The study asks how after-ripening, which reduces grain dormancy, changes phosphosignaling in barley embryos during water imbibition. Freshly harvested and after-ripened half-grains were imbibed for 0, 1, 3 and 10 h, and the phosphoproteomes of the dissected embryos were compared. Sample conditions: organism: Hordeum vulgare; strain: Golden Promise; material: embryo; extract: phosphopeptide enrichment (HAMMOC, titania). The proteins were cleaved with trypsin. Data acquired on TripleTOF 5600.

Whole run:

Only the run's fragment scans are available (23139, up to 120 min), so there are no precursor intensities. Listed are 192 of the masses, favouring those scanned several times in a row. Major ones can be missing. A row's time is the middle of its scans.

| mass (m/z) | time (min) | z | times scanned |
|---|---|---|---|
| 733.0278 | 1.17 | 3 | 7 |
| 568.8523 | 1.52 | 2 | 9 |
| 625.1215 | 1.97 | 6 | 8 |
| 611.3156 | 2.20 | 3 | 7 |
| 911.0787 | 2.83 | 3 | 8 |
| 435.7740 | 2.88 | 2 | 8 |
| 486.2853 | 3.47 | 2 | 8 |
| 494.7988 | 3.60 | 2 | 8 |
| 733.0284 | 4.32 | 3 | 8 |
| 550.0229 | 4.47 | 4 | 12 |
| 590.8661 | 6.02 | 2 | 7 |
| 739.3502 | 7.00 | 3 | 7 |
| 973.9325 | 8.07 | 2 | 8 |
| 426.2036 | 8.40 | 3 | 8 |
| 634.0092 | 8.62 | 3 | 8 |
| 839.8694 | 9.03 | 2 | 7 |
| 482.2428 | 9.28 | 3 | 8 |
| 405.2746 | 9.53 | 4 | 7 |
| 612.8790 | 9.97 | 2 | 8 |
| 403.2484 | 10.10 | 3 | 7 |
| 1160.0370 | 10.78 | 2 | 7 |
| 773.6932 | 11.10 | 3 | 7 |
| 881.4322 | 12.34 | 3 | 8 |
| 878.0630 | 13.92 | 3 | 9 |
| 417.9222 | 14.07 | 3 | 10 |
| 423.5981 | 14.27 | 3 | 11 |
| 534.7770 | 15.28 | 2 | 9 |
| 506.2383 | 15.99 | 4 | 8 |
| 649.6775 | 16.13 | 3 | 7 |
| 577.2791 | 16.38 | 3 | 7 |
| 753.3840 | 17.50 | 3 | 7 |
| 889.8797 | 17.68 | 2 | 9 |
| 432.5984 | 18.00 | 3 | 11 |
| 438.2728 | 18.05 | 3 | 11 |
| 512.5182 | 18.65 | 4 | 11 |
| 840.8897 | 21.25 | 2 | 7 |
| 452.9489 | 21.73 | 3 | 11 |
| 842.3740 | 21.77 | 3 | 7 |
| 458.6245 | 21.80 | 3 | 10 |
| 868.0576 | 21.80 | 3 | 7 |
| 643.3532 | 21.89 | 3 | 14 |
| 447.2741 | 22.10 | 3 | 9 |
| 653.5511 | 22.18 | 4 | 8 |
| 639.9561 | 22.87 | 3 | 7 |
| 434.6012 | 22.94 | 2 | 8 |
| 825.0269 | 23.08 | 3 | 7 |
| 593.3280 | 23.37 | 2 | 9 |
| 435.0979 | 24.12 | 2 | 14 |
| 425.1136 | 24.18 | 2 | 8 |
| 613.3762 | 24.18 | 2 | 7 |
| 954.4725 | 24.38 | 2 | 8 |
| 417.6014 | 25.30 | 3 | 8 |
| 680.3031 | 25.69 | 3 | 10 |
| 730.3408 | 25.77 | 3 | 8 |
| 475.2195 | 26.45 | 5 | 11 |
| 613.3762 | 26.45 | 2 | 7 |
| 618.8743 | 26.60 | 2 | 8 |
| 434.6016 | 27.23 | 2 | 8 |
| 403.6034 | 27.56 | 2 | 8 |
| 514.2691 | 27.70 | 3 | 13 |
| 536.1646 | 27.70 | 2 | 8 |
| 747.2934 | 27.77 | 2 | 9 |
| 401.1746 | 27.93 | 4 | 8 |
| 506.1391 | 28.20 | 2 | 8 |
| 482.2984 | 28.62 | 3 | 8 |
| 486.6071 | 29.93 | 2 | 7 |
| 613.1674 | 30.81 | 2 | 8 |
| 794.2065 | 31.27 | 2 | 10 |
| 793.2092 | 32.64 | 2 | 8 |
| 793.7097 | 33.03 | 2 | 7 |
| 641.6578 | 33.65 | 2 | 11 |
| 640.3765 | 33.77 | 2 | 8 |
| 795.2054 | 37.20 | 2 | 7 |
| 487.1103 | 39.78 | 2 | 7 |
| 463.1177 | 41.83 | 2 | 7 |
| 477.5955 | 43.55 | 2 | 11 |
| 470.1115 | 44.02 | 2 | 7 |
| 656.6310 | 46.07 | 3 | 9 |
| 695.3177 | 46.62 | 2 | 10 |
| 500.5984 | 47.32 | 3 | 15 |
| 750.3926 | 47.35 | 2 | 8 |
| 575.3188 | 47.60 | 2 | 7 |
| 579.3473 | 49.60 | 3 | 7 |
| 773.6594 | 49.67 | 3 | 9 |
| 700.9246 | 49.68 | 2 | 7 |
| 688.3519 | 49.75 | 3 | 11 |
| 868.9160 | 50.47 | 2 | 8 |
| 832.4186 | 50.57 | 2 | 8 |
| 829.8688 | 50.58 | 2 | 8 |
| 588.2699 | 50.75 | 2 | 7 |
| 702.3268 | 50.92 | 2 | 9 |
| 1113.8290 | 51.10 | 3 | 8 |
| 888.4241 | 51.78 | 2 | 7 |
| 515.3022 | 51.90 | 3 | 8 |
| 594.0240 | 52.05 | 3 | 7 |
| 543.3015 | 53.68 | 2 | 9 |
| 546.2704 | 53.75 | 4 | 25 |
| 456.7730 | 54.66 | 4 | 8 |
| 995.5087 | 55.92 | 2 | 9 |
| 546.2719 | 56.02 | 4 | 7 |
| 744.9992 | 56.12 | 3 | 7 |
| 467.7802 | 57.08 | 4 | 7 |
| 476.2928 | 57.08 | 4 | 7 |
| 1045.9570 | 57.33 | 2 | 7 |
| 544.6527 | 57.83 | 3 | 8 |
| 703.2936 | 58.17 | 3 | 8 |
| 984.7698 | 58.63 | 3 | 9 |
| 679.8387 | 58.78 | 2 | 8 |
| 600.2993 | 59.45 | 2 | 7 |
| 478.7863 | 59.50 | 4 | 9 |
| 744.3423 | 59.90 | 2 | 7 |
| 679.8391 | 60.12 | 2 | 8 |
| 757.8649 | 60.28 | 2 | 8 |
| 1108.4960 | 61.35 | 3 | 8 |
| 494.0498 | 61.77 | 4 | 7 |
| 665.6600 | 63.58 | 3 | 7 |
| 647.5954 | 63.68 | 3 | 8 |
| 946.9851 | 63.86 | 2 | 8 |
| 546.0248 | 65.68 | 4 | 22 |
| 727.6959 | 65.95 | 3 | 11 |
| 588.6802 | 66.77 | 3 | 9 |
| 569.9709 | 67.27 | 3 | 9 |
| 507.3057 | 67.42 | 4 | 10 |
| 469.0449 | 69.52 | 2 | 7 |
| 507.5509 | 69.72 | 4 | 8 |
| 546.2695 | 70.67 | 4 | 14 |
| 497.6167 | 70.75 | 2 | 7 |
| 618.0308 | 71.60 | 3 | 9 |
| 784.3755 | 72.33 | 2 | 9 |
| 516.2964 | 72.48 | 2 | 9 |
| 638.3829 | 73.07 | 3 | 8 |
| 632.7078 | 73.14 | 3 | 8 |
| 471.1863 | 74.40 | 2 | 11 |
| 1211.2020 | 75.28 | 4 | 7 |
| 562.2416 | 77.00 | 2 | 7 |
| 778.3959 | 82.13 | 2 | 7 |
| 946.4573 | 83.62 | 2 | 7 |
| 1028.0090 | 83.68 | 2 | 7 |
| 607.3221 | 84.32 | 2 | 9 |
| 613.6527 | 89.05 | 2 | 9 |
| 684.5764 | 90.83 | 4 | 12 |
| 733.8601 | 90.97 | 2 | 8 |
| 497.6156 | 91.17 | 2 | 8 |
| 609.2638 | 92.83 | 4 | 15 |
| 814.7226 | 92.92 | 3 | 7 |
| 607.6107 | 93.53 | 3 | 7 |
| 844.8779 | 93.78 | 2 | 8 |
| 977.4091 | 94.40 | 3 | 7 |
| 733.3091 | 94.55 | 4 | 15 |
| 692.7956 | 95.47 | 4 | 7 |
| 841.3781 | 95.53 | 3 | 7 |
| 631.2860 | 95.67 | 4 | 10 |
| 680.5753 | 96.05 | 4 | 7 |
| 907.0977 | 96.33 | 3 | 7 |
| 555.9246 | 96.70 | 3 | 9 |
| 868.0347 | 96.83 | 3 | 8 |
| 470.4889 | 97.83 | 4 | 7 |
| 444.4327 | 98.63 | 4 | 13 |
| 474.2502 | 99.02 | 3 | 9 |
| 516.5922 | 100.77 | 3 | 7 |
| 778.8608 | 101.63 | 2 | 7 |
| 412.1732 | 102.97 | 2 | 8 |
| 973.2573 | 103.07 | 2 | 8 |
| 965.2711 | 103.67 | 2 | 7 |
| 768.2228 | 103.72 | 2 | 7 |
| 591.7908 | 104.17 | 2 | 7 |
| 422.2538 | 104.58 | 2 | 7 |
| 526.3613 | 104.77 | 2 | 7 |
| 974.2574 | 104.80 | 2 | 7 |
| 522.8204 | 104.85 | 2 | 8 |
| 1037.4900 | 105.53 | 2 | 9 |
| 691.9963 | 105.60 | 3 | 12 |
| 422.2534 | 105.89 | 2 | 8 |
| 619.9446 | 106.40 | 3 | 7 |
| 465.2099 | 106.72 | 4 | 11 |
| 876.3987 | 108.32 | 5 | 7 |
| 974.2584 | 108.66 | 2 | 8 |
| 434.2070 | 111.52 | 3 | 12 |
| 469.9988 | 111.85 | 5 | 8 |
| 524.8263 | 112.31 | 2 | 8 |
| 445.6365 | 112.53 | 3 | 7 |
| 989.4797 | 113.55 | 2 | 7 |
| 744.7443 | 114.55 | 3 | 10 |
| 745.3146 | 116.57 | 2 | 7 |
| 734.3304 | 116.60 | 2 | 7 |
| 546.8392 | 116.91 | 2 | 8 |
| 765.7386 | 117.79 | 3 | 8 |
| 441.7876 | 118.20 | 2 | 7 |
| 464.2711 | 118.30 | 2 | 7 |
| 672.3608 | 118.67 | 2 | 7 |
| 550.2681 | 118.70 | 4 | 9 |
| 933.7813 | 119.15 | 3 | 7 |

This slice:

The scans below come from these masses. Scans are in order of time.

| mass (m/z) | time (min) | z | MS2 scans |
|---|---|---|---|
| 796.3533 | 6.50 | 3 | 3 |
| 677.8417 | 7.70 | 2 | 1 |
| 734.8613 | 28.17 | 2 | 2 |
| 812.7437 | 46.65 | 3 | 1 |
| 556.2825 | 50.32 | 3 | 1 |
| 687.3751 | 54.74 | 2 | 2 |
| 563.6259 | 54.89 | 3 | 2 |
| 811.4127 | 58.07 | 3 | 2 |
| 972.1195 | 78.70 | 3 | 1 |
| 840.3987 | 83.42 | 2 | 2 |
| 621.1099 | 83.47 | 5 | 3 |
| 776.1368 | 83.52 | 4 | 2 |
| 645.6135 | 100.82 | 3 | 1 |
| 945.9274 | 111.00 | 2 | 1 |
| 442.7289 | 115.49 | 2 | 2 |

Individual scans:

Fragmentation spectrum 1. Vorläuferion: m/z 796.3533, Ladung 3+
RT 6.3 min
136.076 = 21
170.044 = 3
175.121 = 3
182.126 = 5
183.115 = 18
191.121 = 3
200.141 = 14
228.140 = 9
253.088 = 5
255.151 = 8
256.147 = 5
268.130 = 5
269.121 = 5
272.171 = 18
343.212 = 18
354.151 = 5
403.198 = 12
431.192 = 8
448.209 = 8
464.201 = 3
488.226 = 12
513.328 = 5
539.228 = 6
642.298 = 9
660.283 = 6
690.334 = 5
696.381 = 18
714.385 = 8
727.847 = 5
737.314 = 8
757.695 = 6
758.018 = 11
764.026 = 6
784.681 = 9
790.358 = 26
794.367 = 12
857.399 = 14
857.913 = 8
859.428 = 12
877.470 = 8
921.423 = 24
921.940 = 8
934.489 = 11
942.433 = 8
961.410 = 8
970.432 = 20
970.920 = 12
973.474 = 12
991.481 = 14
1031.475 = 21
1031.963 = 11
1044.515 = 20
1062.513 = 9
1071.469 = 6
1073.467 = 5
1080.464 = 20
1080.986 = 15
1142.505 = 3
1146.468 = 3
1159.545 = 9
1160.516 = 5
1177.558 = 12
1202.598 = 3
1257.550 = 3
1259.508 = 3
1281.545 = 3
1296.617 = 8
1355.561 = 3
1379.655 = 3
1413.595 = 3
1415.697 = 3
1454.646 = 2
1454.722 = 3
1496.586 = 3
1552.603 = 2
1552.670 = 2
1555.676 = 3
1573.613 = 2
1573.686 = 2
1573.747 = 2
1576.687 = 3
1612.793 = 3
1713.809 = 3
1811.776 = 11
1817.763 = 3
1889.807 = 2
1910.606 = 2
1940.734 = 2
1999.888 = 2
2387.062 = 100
Matched peaks:
y(1): 175.121
y(2): 272.171
y(3): 343.212
y(5): 513.328
y(8): 794.367
y(11): 1071.469
y(12): 1142.505
y(13): 1257.550
y(16): 1552.670
y(19): 1811.776
y(21)²⁺: 970.432
y(23)²⁺: 1080.464
b(2): 228.140
y(2)-NH3: 255.151
y(8)-H3PO4: 696.381
y(9)-H3PO4: 859.428
y(11)-H3PO4: 973.474
y(12)-H3PO4: 1044.515
y(13)-H3PO4: 1159.545
y(14)-H3PO4: 1296.617
y(16)-H3PO4²⁺: 727.847
y(18)-H3PO4: 1612.793
y(19)-H3PO4: 1713.809
y(19)-H3PO4²⁺: 857.399
y(21)-H3PO4²⁺: 921.423
y(21)-H2O²⁺: 961.410
y(23)-H3PO4²⁺: 1031.475
b(3)-NH3: 268.130
b(4)-NH3: 431.192
b(5)-NH3: 488.226
b(16)-NH3: 1413.595
b(17)-NH3: 1576.687
a(2): 200.141
precursor-H2O³⁺: 790.358
precursor: 2387.062
immonium Y: 136.076
Proposed peptide: QVGYGATGTGTHDAGGYGGS(+79.97)GIAPR - 99%

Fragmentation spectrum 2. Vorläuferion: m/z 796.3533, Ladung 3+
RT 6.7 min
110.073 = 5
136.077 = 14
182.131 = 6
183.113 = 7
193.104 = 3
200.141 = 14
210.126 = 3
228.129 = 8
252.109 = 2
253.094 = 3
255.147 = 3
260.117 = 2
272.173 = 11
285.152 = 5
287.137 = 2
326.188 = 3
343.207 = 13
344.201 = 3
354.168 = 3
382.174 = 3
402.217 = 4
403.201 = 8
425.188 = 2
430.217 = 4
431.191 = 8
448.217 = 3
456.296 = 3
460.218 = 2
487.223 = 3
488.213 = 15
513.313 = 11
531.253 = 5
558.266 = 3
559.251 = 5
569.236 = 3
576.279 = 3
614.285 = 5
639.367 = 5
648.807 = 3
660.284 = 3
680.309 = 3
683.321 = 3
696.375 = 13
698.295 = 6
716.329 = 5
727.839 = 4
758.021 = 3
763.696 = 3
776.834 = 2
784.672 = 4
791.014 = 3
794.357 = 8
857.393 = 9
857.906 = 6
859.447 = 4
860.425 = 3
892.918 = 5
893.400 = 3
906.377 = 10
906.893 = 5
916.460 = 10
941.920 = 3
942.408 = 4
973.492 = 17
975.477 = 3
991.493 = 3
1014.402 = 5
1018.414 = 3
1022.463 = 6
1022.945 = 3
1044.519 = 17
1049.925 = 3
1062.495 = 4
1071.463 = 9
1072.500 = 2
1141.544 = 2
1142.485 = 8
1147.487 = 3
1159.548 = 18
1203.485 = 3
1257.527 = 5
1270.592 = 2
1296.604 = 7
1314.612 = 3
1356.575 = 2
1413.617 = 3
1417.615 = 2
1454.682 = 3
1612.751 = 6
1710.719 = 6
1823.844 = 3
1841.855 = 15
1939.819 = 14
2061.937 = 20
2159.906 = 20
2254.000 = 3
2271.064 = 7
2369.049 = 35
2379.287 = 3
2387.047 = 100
The same precursor as scan 1 and at about the same time. The peaks in common include that scan's y(2), y(3), y(8), y(11), y(12) and y(13).
Matched peaks:
y(2): 272.173
y(3): 343.207
y(4): 456.296
y(5): 513.313
y(6): 680.309
y(8): 794.357
y(11): 1071.463
y(12): 1142.485
y(13): 1257.527
y(16)²⁺: 776.834
y(18): 1710.719
y(19)²⁺: 906.377
y(20)²⁺: 941.920
y(21): 1939.819
y(23): 2159.906
b(3): 285.152
b(4): 448.217
b(6): 576.279
y(2)-NH3: 255.147
y(3)-NH3: 326.188
y(7)-H3PO4: 639.367
y(8)-H3PO4: 696.375
y(9)-H3PO4: 859.447
y(10)-H3PO4: 916.460
y(11)-H3PO4: 973.492
y(12)-H3PO4: 1044.519
y(13)-H3PO4: 1159.548
y(14)-H3PO4: 1296.604
y(14)-H3PO4²⁺: 648.807
y(16)-H3PO4: 1454.682
y(16)-H3PO4²⁺: 727.839
y(18)-H3PO4: 1612.751
y(19)-H3PO4²⁺: 857.393
y(20)-H3PO4²⁺: 892.918
y(21)-H3PO4: 1841.855
y(23)-H3PO4: 2061.937
b(2)-H2O: 210.126
b(4)-H2O: 430.217
b(4)-NH3: 431.191
b(5)-H2O: 487.223
b(5)-NH3: 488.213
b(6)-H2O: 558.266
b(6)-NH3: 559.251
b(8)-H2O: 716.329
b(13)-H2O²⁺: 614.285
b(15)-NH3: 1356.575
b(16)-NH3: 1413.617
b(22)-NH3²⁺: 1014.402
b(23)-NH3²⁺: 1049.925
a(2): 200.141
precursor-H3PO4³⁺: 763.696
precursor: 2387.047
HD internal: 253.094
immonium H: 110.073
immonium Y: 136.077
Proposed peptide: QVGYGATGTGTHDAGGYGGS(+79.97)GIAPR - 99%

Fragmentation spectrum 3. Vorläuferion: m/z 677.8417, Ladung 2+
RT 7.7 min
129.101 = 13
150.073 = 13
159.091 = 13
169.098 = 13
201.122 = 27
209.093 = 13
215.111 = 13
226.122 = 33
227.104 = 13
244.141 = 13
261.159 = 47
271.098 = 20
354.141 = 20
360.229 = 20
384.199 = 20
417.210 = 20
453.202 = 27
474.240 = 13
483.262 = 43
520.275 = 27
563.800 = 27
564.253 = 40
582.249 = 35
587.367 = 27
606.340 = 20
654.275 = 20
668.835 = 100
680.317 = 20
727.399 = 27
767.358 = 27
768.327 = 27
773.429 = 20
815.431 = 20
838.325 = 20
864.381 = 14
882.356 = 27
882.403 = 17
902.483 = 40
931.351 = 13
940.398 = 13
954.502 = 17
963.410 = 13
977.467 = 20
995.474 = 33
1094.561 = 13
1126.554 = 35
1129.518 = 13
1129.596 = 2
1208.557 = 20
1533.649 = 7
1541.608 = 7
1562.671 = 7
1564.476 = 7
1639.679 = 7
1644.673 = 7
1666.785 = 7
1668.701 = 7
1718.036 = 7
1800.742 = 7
Matched peaks:
y(2): 261.159
y(3): 360.229
y(6): 773.429
y(7): 902.483
y(8)²⁺: 520.275
y(9): 1126.554
b(4): 453.202
b(5): 582.249
b(6): 768.327
b(8): 995.474
b(10): 1208.557
y(1)-H2O: 129.101
b(5)-H2O: 564.253
b(7)-H2O: 864.381
a(2): 201.122
precursor-H2O²⁺: 668.835
SHE internal: 354.141
immonium W: 159.091
Proposed peptide: EVSHEWNLVNK - 99%

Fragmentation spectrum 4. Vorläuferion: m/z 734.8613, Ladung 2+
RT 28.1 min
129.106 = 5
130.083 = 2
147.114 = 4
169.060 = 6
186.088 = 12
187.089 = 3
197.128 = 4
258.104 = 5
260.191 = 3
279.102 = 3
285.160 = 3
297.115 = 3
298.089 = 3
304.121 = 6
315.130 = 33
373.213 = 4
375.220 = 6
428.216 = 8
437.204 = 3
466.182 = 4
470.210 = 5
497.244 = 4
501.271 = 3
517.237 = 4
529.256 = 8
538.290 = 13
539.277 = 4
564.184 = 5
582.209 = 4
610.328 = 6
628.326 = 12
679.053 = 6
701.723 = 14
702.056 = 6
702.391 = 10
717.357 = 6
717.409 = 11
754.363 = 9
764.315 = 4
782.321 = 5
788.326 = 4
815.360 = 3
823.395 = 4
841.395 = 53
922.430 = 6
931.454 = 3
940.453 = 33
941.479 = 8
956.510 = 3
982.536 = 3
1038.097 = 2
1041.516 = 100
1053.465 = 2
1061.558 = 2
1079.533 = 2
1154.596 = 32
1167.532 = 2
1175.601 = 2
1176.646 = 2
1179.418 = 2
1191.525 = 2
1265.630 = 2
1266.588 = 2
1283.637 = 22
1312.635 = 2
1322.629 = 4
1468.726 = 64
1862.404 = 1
Matched peaks:
y(1): 147.114
y(3): 375.220
y(4): 538.290
y(6): 754.363
y(7): 841.395
y(8): 940.453
y(9): 1041.516
y(10): 1154.596
y(11): 1283.637
b(2): 186.088
b(3): 315.130
b(4): 428.216
b(5): 529.256
b(6): 628.326
b(9): 931.454
b(12): 1322.629
y(7)-H2O: 823.395
y(11)-H2O: 1265.630
y(11)-NH3: 1266.588
b(2)-NH3: 169.060
b(3)-H2O: 297.115
b(6)-H2O: 610.328
b(11)-H2O: 1191.525
a(5): 501.271
precursor: 1468.726
b(2) iso1: 187.089
Proposed peptide: GQEITVSTDYDIK - 99%

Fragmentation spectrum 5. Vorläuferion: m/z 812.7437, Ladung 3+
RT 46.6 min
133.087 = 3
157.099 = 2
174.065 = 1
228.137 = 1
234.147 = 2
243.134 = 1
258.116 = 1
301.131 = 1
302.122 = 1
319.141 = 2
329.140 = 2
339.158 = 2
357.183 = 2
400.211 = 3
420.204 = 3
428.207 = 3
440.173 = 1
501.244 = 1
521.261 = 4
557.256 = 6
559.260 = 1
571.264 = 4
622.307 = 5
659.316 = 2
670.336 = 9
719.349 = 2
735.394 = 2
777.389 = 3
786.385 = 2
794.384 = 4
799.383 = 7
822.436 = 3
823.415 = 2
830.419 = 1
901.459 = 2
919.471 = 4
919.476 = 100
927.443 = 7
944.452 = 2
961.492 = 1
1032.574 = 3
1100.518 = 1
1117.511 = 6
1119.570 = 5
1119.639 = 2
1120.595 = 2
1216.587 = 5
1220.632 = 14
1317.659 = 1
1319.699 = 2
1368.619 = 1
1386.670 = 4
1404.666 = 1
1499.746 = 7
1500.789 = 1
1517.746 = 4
Matched peaks:
y(2): 234.147
y(4): 420.204
y(5): 521.261
y(6): 622.307
y(7): 735.394
y(8): 822.436
y(9): 919.471
y(10): 1032.574
y(11): 1119.570
y(12): 1220.632
y(13): 1319.699
b(2): 157.099
b(3): 228.137
b(4): 357.183
b(5): 428.207
b(6): 557.256
b(7): 670.336
b(8): 799.383
b(9): 927.443
b(10): 1117.511
b(11): 1216.587
b(13): 1404.666
b(14): 1517.746
y(9)-H2O: 901.459
b(13)-H2O: 1386.670
b(14)-H2O: 1499.746
EL internal: 243.134
QW(+3.99) internal: 319.141
Proposed peptide: VGAEAELEQW(+3.99)VTSLPSLTTGESK - 90%

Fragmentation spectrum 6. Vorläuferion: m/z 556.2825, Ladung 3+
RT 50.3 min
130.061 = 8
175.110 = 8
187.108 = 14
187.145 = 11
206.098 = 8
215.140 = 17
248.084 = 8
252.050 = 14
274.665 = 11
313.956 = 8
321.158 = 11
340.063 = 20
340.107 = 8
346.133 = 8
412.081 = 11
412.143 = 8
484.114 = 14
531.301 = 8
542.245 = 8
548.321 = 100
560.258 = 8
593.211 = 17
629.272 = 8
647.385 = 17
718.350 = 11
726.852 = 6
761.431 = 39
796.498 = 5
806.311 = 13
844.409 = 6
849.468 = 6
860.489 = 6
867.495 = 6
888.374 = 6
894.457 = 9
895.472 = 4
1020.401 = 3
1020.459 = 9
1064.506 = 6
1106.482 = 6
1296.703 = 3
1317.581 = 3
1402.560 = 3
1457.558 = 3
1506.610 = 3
Matched peaks:
y(4): 548.321
y(4)²⁺: 274.665
y(5): 647.385
y(6): 761.431
y(7): 860.489
y(12)²⁺: 726.852
b(2): 215.140
b(9): 1020.459
y(2)-NH3: 321.158
y(4)-NH3: 531.301
y(12)-NH3²⁺: 718.350
a(2): 187.145
SV internal: 187.108
PTM(+15.99)C(+57.02)S internal: 593.211
Proposed peptide: TLPTM(+15.99)C(+57.02)SVNVPLYR - 90%

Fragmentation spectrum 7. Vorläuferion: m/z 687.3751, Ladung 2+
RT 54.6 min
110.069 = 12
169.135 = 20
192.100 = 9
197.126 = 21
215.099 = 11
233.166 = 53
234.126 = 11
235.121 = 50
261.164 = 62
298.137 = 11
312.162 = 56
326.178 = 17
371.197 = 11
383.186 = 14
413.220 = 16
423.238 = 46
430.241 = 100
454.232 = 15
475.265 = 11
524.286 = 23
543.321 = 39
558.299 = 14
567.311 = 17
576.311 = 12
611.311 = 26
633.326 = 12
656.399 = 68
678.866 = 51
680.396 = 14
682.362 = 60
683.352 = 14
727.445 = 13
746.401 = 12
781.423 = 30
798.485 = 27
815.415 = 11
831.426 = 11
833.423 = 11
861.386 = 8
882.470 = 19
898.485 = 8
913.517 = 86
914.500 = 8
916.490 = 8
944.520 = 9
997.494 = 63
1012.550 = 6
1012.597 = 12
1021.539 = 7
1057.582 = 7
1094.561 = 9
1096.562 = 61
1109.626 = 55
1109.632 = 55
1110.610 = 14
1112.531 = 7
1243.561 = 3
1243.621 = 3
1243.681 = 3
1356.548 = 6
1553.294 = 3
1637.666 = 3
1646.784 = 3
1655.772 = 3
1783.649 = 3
Matched peaks:
y(4): 430.241
y(5): 543.321
y(6): 656.399
y(7): 727.445
y(8): 798.485
y(9): 913.517
y(10): 1012.597
y(11): 1109.632
b(8): 831.426
b(9): 944.520
y(4)-NH3: 413.220
precursor-NH3²⁺: 678.866
PVDAA internal: 454.232
PVDAAL internal: 567.311
Proposed peptide: YTPVDAALIPTGR - 99%

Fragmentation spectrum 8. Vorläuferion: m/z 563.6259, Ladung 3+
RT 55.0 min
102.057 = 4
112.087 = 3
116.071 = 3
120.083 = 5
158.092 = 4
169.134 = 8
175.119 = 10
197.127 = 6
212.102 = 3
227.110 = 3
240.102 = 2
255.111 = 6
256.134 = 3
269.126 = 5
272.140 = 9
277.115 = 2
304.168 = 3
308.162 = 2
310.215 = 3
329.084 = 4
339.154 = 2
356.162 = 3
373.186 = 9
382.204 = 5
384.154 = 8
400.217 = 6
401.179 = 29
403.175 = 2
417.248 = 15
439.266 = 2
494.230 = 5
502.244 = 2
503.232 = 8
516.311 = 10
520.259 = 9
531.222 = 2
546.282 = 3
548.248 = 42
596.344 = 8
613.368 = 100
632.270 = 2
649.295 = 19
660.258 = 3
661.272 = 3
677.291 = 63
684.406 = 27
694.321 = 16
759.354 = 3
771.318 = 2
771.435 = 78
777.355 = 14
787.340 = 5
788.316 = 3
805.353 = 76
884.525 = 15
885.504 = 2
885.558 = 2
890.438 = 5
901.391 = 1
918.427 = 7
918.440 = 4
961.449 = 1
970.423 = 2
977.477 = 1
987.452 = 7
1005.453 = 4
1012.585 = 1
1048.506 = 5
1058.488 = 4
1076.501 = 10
Matched peaks:
y(1): 175.119
y(2): 304.168
y(3): 417.248
y(4): 516.311
y(5): 613.368
y(6): 684.406
y(7): 771.435
y(8): 884.525
y(9): 1012.585
b(2): 272.140
b(3): 401.179
b(4): 548.248
b(5): 677.291
b(5)²⁺: 339.154
b(6): 805.353
b(6)²⁺: 403.175
b(7): 918.427
b(8): 1005.453
b(8)²⁺: 503.232
b(9): 1076.501
y(1)-NH3: 158.092
y(3)-NH3: 400.217
y(5)-NH3: 596.344
b(2)-NH3: 255.111
b(3)-NH3: 384.154
b(4)-NH3: 531.222
b(5)-NH3: 660.258
b(6)-H2O: 787.340
b(6)-NH3: 788.316
b(7)-NH3: 901.391
b(8)-H2O: 987.452
b(8)-H2O²⁺: 494.230
b(9)-H2O: 1058.488
a(3): 373.186
a(5): 649.295
a(6): 777.355
a(7): 890.438
a(8): 977.477
a(9): 1048.506
PV-CO internal: 169.134
PV internal: 197.127
PVL internal: 310.215
immonium R-NH3: 112.087
immonium F: 120.083
Proposed peptide: RDEFEQISAPVLER - 99%

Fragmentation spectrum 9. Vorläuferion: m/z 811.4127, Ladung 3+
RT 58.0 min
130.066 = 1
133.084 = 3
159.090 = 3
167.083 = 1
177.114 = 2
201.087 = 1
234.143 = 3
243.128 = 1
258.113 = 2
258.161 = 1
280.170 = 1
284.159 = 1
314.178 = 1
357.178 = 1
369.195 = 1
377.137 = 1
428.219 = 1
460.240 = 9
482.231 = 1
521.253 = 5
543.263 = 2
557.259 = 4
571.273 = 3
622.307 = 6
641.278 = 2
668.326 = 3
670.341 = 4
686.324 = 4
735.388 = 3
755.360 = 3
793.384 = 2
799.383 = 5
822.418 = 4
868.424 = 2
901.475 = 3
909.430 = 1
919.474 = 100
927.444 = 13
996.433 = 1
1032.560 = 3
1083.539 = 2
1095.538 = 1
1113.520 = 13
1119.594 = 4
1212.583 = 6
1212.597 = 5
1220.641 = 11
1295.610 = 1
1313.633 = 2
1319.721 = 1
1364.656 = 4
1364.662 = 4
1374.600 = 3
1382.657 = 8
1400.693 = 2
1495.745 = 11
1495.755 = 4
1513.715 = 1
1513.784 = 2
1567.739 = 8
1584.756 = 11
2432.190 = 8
Compared with scan 5, this peptide measures about 3.99 Da lighter. Shared peaks include scan 5's y(6), y(7), y(8), y(9), y(10), y(11), y(12) and y(13). Shifted by that mass: that scan's b(10) to 1113.520, b(11) to 1212.583, b(13) to 1400.693.
Matched peaks:
y(2): 234.143
y(5): 521.253
y(6): 622.307
y(7): 735.388
y(8): 822.418
y(9): 919.474
y(9)²⁺: 460.240
y(10): 1032.560
y(11): 1119.594
y(12): 1220.641
y(13): 1319.721
b(4): 357.178
b(5): 428.219
b(6): 557.259
b(7): 670.341
b(8): 799.383
b(9): 927.444
b(10): 1113.520
b(11): 1212.583
b(12): 1313.633
b(13): 1400.693
y(9)-H2O: 901.475
b(9)-H2O: 909.430
b(12)-H2O: 1295.610
b(13)-H2O: 1382.657
b(14)-H2O: 1495.745
AE internal: 201.087
immonium W: 159.090
Proposed peptide: VGAEAELEQWVTSLPSLTTGESK - 99%

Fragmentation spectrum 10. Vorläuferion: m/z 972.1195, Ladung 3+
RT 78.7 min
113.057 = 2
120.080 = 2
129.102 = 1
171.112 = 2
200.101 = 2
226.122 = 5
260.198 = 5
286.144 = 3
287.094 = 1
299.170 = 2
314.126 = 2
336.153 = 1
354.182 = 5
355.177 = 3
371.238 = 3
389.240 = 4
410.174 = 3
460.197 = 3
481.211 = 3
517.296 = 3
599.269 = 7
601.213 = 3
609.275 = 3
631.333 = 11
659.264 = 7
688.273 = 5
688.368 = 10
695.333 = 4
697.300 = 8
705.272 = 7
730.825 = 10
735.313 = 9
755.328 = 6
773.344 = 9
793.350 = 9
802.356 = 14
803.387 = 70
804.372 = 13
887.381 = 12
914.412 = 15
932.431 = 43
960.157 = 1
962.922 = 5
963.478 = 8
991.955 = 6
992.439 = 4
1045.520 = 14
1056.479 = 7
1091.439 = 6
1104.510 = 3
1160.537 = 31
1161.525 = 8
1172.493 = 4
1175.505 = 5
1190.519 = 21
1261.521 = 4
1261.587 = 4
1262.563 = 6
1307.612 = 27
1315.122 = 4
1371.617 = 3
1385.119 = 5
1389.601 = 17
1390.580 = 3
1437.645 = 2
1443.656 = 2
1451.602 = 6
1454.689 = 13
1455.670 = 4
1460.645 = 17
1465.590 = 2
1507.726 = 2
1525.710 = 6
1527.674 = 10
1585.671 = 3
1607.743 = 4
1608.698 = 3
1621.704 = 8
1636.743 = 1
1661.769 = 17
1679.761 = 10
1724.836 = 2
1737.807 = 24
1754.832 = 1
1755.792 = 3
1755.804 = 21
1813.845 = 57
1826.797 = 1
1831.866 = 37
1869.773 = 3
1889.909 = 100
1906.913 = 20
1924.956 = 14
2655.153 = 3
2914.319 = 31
Matched peaks:
y(2): 260.198
y(3): 389.240
y(4): 517.296
y(5): 631.333
y(6): 688.368
y(7): 803.387
y(8): 932.431
y(9): 1045.520
y(10): 1160.537
y(11): 1307.612
y(12): 1454.689
y(13): 1525.710
y(15): 1724.836
y(17): 1924.956
y(23)²⁺: 1315.122
b(3): 286.144
b(6): 599.269
b(10): 1091.439
b(11): 1190.519
b(13): 1389.601
b(14): 1460.645
b(15): 1607.743
b(24): 2655.153
y(8)-H2O: 914.412
y(12)-NH3: 1437.645
y(13)-H2O: 1507.726
y(14)-NH3: 1636.743
y(17)-H2O: 1906.913
b(11)-H2O: 1172.493
b(13)-H2O: 1371.617
b(14)-NH3: 1443.656
a(2): 129.102
precursor: 2914.319
VA internal: 171.112
VAQ internal: 299.170
FFD internal: 410.174
AFFD internal: 481.211
PSEFED internal: 705.272
immonium F: 120.080
Proposed peptide: GVEPSEFEDTVAQAFFDLEN(+0.98)GNQELK - 90%

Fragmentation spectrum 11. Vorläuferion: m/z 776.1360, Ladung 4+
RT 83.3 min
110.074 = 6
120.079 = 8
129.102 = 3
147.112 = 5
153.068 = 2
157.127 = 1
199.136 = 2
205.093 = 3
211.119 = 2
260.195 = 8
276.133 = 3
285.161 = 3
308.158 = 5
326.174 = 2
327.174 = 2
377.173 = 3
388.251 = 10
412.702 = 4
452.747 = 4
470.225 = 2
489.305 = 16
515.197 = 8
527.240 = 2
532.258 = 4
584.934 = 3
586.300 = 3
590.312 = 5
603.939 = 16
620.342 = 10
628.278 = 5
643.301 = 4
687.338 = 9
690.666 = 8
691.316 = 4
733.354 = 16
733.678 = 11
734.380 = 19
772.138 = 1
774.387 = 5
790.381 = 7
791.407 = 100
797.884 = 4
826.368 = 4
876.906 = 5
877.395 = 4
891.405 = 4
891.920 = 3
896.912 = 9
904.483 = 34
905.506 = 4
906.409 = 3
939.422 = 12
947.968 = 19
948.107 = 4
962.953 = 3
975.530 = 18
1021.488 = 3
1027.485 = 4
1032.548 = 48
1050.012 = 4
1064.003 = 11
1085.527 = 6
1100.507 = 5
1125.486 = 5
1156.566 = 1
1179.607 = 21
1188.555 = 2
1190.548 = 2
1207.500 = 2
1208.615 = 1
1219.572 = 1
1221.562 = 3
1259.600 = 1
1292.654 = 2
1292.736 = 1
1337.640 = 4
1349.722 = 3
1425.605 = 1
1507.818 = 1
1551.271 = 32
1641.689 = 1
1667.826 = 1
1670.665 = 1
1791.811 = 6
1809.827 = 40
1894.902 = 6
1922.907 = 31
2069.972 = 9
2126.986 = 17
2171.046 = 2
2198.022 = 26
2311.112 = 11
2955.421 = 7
Matched peaks:
y(1): 147.112
y(2): 260.195
y(4): 388.251
y(5): 489.305
y(6): 620.342
y(7): 734.380
y(8): 791.407
y(9): 904.483
y(9)²⁺: 452.747
y(10): 975.530
y(11): 1032.548
y(12): 1179.607
y(12)²⁺: 590.312
y(14): 1349.722
y(16): 1507.818
b(6): 586.300
b(7): 687.338
b(8)²⁺: 412.702
b(9): 939.422
b(9)²⁺: 470.225
b(11): 1125.486
b(15)²⁺: 797.884
b(15)³⁺: 532.258
b(16)²⁺: 826.368
b(17)²⁺: 876.906
b(17)³⁺: 584.934
b(18): 1809.827
b(18)³⁺: 603.939
b(19): 1922.907
b(20): 2069.972
b(20)³⁺: 690.666
b(21): 2126.986
b(21)²⁺: 1064.003
b(22): 2198.022
b(22)³⁺: 733.354
b(23): 2311.112
b(29)³⁺: 948.107
b(30): 2955.421
y(1)-H2O: 129.102
y(8)-NH3: 774.387
b(2)-NH3: 211.119
b(18)-H2O: 1791.811
b(18)-NH3²⁺: 896.912
a(19): 1894.902
FGA internal: 276.133
immonium H: 110.074
immonium F: 120.079
Proposed peptide: ARETAGTHDADRGQQGTGLFGALGNMTGAIK - 99%

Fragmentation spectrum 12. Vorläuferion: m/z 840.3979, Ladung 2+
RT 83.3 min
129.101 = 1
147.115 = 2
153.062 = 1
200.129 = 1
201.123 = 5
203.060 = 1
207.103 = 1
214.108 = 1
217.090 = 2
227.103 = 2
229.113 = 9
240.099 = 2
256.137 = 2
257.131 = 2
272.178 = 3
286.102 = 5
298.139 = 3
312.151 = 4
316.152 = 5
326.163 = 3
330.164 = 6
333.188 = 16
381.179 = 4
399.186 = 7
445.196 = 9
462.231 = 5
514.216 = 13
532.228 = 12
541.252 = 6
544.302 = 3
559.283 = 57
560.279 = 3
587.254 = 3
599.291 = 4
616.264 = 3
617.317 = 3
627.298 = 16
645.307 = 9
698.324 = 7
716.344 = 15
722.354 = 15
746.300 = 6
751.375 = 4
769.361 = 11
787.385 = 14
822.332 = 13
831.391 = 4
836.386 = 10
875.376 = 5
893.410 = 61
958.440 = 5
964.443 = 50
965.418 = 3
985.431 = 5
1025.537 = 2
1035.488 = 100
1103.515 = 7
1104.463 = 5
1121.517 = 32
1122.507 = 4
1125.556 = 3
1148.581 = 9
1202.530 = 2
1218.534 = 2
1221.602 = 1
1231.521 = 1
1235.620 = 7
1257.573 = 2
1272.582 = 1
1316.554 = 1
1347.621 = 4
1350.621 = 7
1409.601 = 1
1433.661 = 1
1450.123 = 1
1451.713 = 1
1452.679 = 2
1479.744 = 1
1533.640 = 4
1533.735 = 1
Matched peaks:
y(1): 147.115
y(2): 333.188
y(3): 462.231
y(4): 559.283
y(5): 722.354
y(6): 836.386
y(7): 893.410
y(8): 964.443
y(9): 1035.488
y(10): 1148.581
y(11): 1235.620
y(12): 1350.621
b(3): 330.164
b(4): 445.196
b(5): 532.228
b(6): 645.307
b(7): 716.344
b(8): 787.385
b(10): 958.440
b(11): 1121.517
b(13): 1347.621
y(1)-H2O: 129.101
y(13)-H2O: 1433.661
b(3)-H2O: 312.151
b(5)-H2O: 514.216
b(6)-H2O: 627.298
b(7)-H2O: 698.324
b(8)-H2O: 769.361
b(11)-H2O: 1103.515
b(11)-NH3: 1104.463
a(2): 201.123
a(6): 617.317
precursor-H2O²⁺: 831.391
PE internal: 227.103
DSI-H2O internal: 298.139
DSI internal: 316.152
Proposed peptide: DLTDSIAAGNYPEWK - 99%

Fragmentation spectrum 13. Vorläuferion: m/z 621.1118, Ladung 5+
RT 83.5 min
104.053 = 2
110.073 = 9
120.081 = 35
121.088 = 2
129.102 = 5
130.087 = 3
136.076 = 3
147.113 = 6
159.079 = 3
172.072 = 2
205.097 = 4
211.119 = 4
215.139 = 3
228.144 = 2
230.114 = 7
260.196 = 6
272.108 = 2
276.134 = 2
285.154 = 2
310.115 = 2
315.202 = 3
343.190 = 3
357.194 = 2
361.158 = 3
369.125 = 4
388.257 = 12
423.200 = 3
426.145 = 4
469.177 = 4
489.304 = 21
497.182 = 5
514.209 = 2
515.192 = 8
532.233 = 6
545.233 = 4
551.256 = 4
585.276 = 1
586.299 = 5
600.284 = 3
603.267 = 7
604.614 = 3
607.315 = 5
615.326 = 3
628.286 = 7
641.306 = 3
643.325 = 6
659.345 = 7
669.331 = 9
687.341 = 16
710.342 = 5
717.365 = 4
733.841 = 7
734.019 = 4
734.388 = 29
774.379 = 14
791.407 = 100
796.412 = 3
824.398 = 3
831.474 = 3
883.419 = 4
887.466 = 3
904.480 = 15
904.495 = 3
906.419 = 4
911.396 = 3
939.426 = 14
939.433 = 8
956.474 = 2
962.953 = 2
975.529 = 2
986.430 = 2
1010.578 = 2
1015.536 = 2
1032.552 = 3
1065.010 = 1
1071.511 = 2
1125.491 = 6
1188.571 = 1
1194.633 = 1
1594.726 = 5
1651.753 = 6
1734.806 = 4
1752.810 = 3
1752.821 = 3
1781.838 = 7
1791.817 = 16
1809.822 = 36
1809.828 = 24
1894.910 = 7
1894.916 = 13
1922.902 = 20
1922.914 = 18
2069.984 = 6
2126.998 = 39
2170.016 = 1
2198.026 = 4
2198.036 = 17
The same neutral mass as scan 11, in a different charge state and at about the same time. Shared peaks include that scan's y(2), y(4), y(5), y(7), y(8), y(9), y(10) and y(11).
Matched peaks:
y(1): 147.113
y(2): 260.196
y(4): 388.257
y(5): 489.304
y(7): 734.388
y(8): 791.407
y(9): 904.495
y(10): 975.529
y(11): 1032.552
b(2): 228.144
b(3): 357.194
b(6): 586.299
b(7): 687.341
b(8): 824.398
b(9): 939.426
b(11): 1125.491
b(12)²⁺: 641.306
b(14)²⁺: 733.841
b(15): 1594.726
b(16): 1651.753
b(16)³⁺: 551.256
b(17): 1752.810
b(18): 1809.822
b(19): 1922.902
b(20): 2069.984
b(21): 2126.998
b(22): 2198.036
y(1)-H2O: 129.102
y(1)-NH3: 130.087
y(7)-NH3: 717.365
y(8)-NH3: 774.379
y(9)-NH3: 887.466
y(11)-NH3: 1015.536
b(2)-NH3: 211.119
b(7)-H2O: 669.331
b(17)-H2O: 1734.806
b(18)-H2O: 1791.817
a(7): 659.345
a(8): 796.412
a(18): 1781.838
a(19): 1894.910
GN internal: 172.072
FG internal: 205.097
TAG internal: 230.114
FGA internal: 276.134
LGN internal: 285.154
immonium M: 104.053
immonium H: 110.073
immonium F: 120.081
Proposed peptide: ARETAGTHDADRGQQGTGLFGALGNMTGAIK - 99%

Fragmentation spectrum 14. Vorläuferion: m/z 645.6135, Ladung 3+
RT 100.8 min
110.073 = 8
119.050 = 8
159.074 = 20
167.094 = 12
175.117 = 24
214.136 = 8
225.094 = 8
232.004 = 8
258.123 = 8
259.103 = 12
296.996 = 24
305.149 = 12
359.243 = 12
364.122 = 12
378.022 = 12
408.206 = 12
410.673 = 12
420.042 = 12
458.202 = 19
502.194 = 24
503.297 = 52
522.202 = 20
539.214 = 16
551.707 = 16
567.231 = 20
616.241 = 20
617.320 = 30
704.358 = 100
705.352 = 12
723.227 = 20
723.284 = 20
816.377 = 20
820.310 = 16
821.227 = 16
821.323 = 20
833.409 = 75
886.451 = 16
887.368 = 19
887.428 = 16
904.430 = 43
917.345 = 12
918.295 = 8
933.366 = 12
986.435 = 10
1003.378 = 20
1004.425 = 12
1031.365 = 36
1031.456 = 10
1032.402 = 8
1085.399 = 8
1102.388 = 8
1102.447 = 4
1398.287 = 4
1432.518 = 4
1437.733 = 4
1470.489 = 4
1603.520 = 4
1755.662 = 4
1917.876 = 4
Matched peaks:
y(1): 175.117
y(3): 359.243
y(5): 503.297
y(6): 617.320
y(7): 704.358
y(8): 833.409
y(9): 904.430
b(7): 821.227
b(8): 918.295
b(9): 1031.365
b(10)²⁺: 551.707
b(11)²⁺: 616.241
b(13): 1432.518
y(8)-NH3: 816.377
y(8)-H2O²⁺: 408.206
y(9)-H2O: 886.451
y(9)-NH3: 887.428
b(7)-H3PO4: 723.284
b(8)-H3PO4: 820.310
b(10)-H3PO4: 1004.425
b(10)-NH3: 1085.399
a(2): 159.074
a(9): 1003.378
SNG internal: 259.103
immonium H: 110.073
Proposed peptide: DAQDHSS(+79.97)PLAESNGSLAR - 55% or DAQDHS(+79.97)SPLAESNGSLAR - 30%
The site of the modification is ambiguous.

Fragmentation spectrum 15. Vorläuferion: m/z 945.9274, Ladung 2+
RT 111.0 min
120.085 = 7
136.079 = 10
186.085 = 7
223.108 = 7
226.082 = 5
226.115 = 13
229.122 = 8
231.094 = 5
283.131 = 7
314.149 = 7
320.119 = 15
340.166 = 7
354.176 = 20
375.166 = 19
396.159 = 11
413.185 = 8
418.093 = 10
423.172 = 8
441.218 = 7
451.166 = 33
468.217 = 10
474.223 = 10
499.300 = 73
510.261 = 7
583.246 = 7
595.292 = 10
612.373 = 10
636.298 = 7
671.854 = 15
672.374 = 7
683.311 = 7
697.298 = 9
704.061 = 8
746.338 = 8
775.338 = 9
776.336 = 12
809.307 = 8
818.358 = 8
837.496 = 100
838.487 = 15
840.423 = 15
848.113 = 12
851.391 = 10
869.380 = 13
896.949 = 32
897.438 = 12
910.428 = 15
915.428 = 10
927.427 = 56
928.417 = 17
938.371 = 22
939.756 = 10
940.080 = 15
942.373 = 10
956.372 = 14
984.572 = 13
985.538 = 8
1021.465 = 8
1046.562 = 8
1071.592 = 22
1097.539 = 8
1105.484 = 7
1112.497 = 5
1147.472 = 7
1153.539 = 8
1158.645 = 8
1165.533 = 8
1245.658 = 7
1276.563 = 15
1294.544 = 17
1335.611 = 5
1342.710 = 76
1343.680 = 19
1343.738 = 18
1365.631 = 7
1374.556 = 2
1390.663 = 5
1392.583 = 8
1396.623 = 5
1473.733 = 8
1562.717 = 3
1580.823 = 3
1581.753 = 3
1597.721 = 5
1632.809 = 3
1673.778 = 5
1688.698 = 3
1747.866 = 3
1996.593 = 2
Matched peaks:
y(4): 499.300
y(5): 612.373
y(7): 837.496
y(8): 984.572
y(9): 1071.592
y(10): 1158.645
y(11): 1245.658
y(12): 1342.710
y(12)²⁺: 671.854
y(13): 1473.733
b(3): 418.093
b(3)-H3PO4: 320.119
b(4)-H3PO4: 451.166
b(8)-H3PO4: 809.307
b(9)-H3PO4: 956.372
b(12)-H2O: 1374.556
precursor-H3PO4²⁺: 896.949
immonium Y: 136.079
Proposed peptide: S(+79.97)YSMPSSSFPQLPNIR - 75% or SYS(+79.97)MPSSSFPQLPNIR - 20%
The site of the modification is ambiguous.

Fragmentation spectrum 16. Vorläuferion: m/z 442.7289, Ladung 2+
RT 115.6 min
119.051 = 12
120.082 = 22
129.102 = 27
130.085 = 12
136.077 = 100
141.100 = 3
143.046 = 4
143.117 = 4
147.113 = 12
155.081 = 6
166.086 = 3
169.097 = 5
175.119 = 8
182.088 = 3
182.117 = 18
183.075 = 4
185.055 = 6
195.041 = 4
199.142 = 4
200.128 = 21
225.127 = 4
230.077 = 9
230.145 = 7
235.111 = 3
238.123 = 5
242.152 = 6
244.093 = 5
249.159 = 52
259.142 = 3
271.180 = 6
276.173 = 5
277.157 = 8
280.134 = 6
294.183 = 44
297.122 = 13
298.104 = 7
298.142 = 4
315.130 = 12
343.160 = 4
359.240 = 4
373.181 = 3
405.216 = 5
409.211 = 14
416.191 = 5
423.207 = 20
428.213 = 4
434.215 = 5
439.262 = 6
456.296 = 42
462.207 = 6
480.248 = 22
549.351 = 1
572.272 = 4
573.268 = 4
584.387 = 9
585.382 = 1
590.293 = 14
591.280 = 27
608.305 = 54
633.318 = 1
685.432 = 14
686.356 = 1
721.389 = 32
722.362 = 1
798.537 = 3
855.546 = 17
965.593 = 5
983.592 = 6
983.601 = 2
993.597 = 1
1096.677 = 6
Matched peaks:
y(1): 147.113
y(2): 294.183
y(3): 409.211
y(4): 480.248
y(5): 608.305
y(6): 721.389
b(2): 277.157
b(3): 405.216
b(5): 591.280
y(1)-H2O: 129.102
y(1)-NH3: 130.085
y(2)-H2O: 276.173
y(5)-H2O: 590.293
b(2)-H2O: 259.142
b(5)-H2O: 573.268
a(2): 249.159
precursor-NH3²⁺: 434.215
LQ internal: 242.152
QAD internal: 315.130
LQAD internal: 428.213
immonium F: 120.082
immonium Y: 136.077
Proposed peptide: YLQADFK - 99%

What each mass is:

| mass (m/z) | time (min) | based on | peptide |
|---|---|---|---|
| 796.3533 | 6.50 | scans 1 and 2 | QVGYGATGTGTHDAGGYGGS(+79.97)GIAPR |
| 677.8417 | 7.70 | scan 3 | EVSHEWNLVNK |
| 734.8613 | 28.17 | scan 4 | GQEITVSTDYDIK |
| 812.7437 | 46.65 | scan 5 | VGAEAELEQW(+3.99)VTSLPSLTTGESK |
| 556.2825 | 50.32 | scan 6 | TLPTM(+15.99)C(+57.02)SVNVPLYR |
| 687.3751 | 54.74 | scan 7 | YTPVDAALIPTGR |
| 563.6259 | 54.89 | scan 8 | RDEFEQISAPVLER |
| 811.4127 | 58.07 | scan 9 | VGAEAELEQWVTSLPSLTTGESK |
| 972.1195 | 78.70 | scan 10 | GVEPSEFEDTVAQAFFDLEN(+0.98)GNQELK |
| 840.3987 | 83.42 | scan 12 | DLTDSIAAGNYPEWK |
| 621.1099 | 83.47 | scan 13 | ARETAGTHDADRGQQGTGLFGALGNMTGAIK |
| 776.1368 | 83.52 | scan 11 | ARETAGTHDADRGQQGTGLFGALGNMTGAIK |
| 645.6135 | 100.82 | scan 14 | DAQDHSS(+79.97)PLAESNGSLAR (site uncertain) |
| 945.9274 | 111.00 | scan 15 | S(+79.97)YSMPSSSFPQLPNIR (site uncertain) |
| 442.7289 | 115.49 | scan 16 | YLQADFK |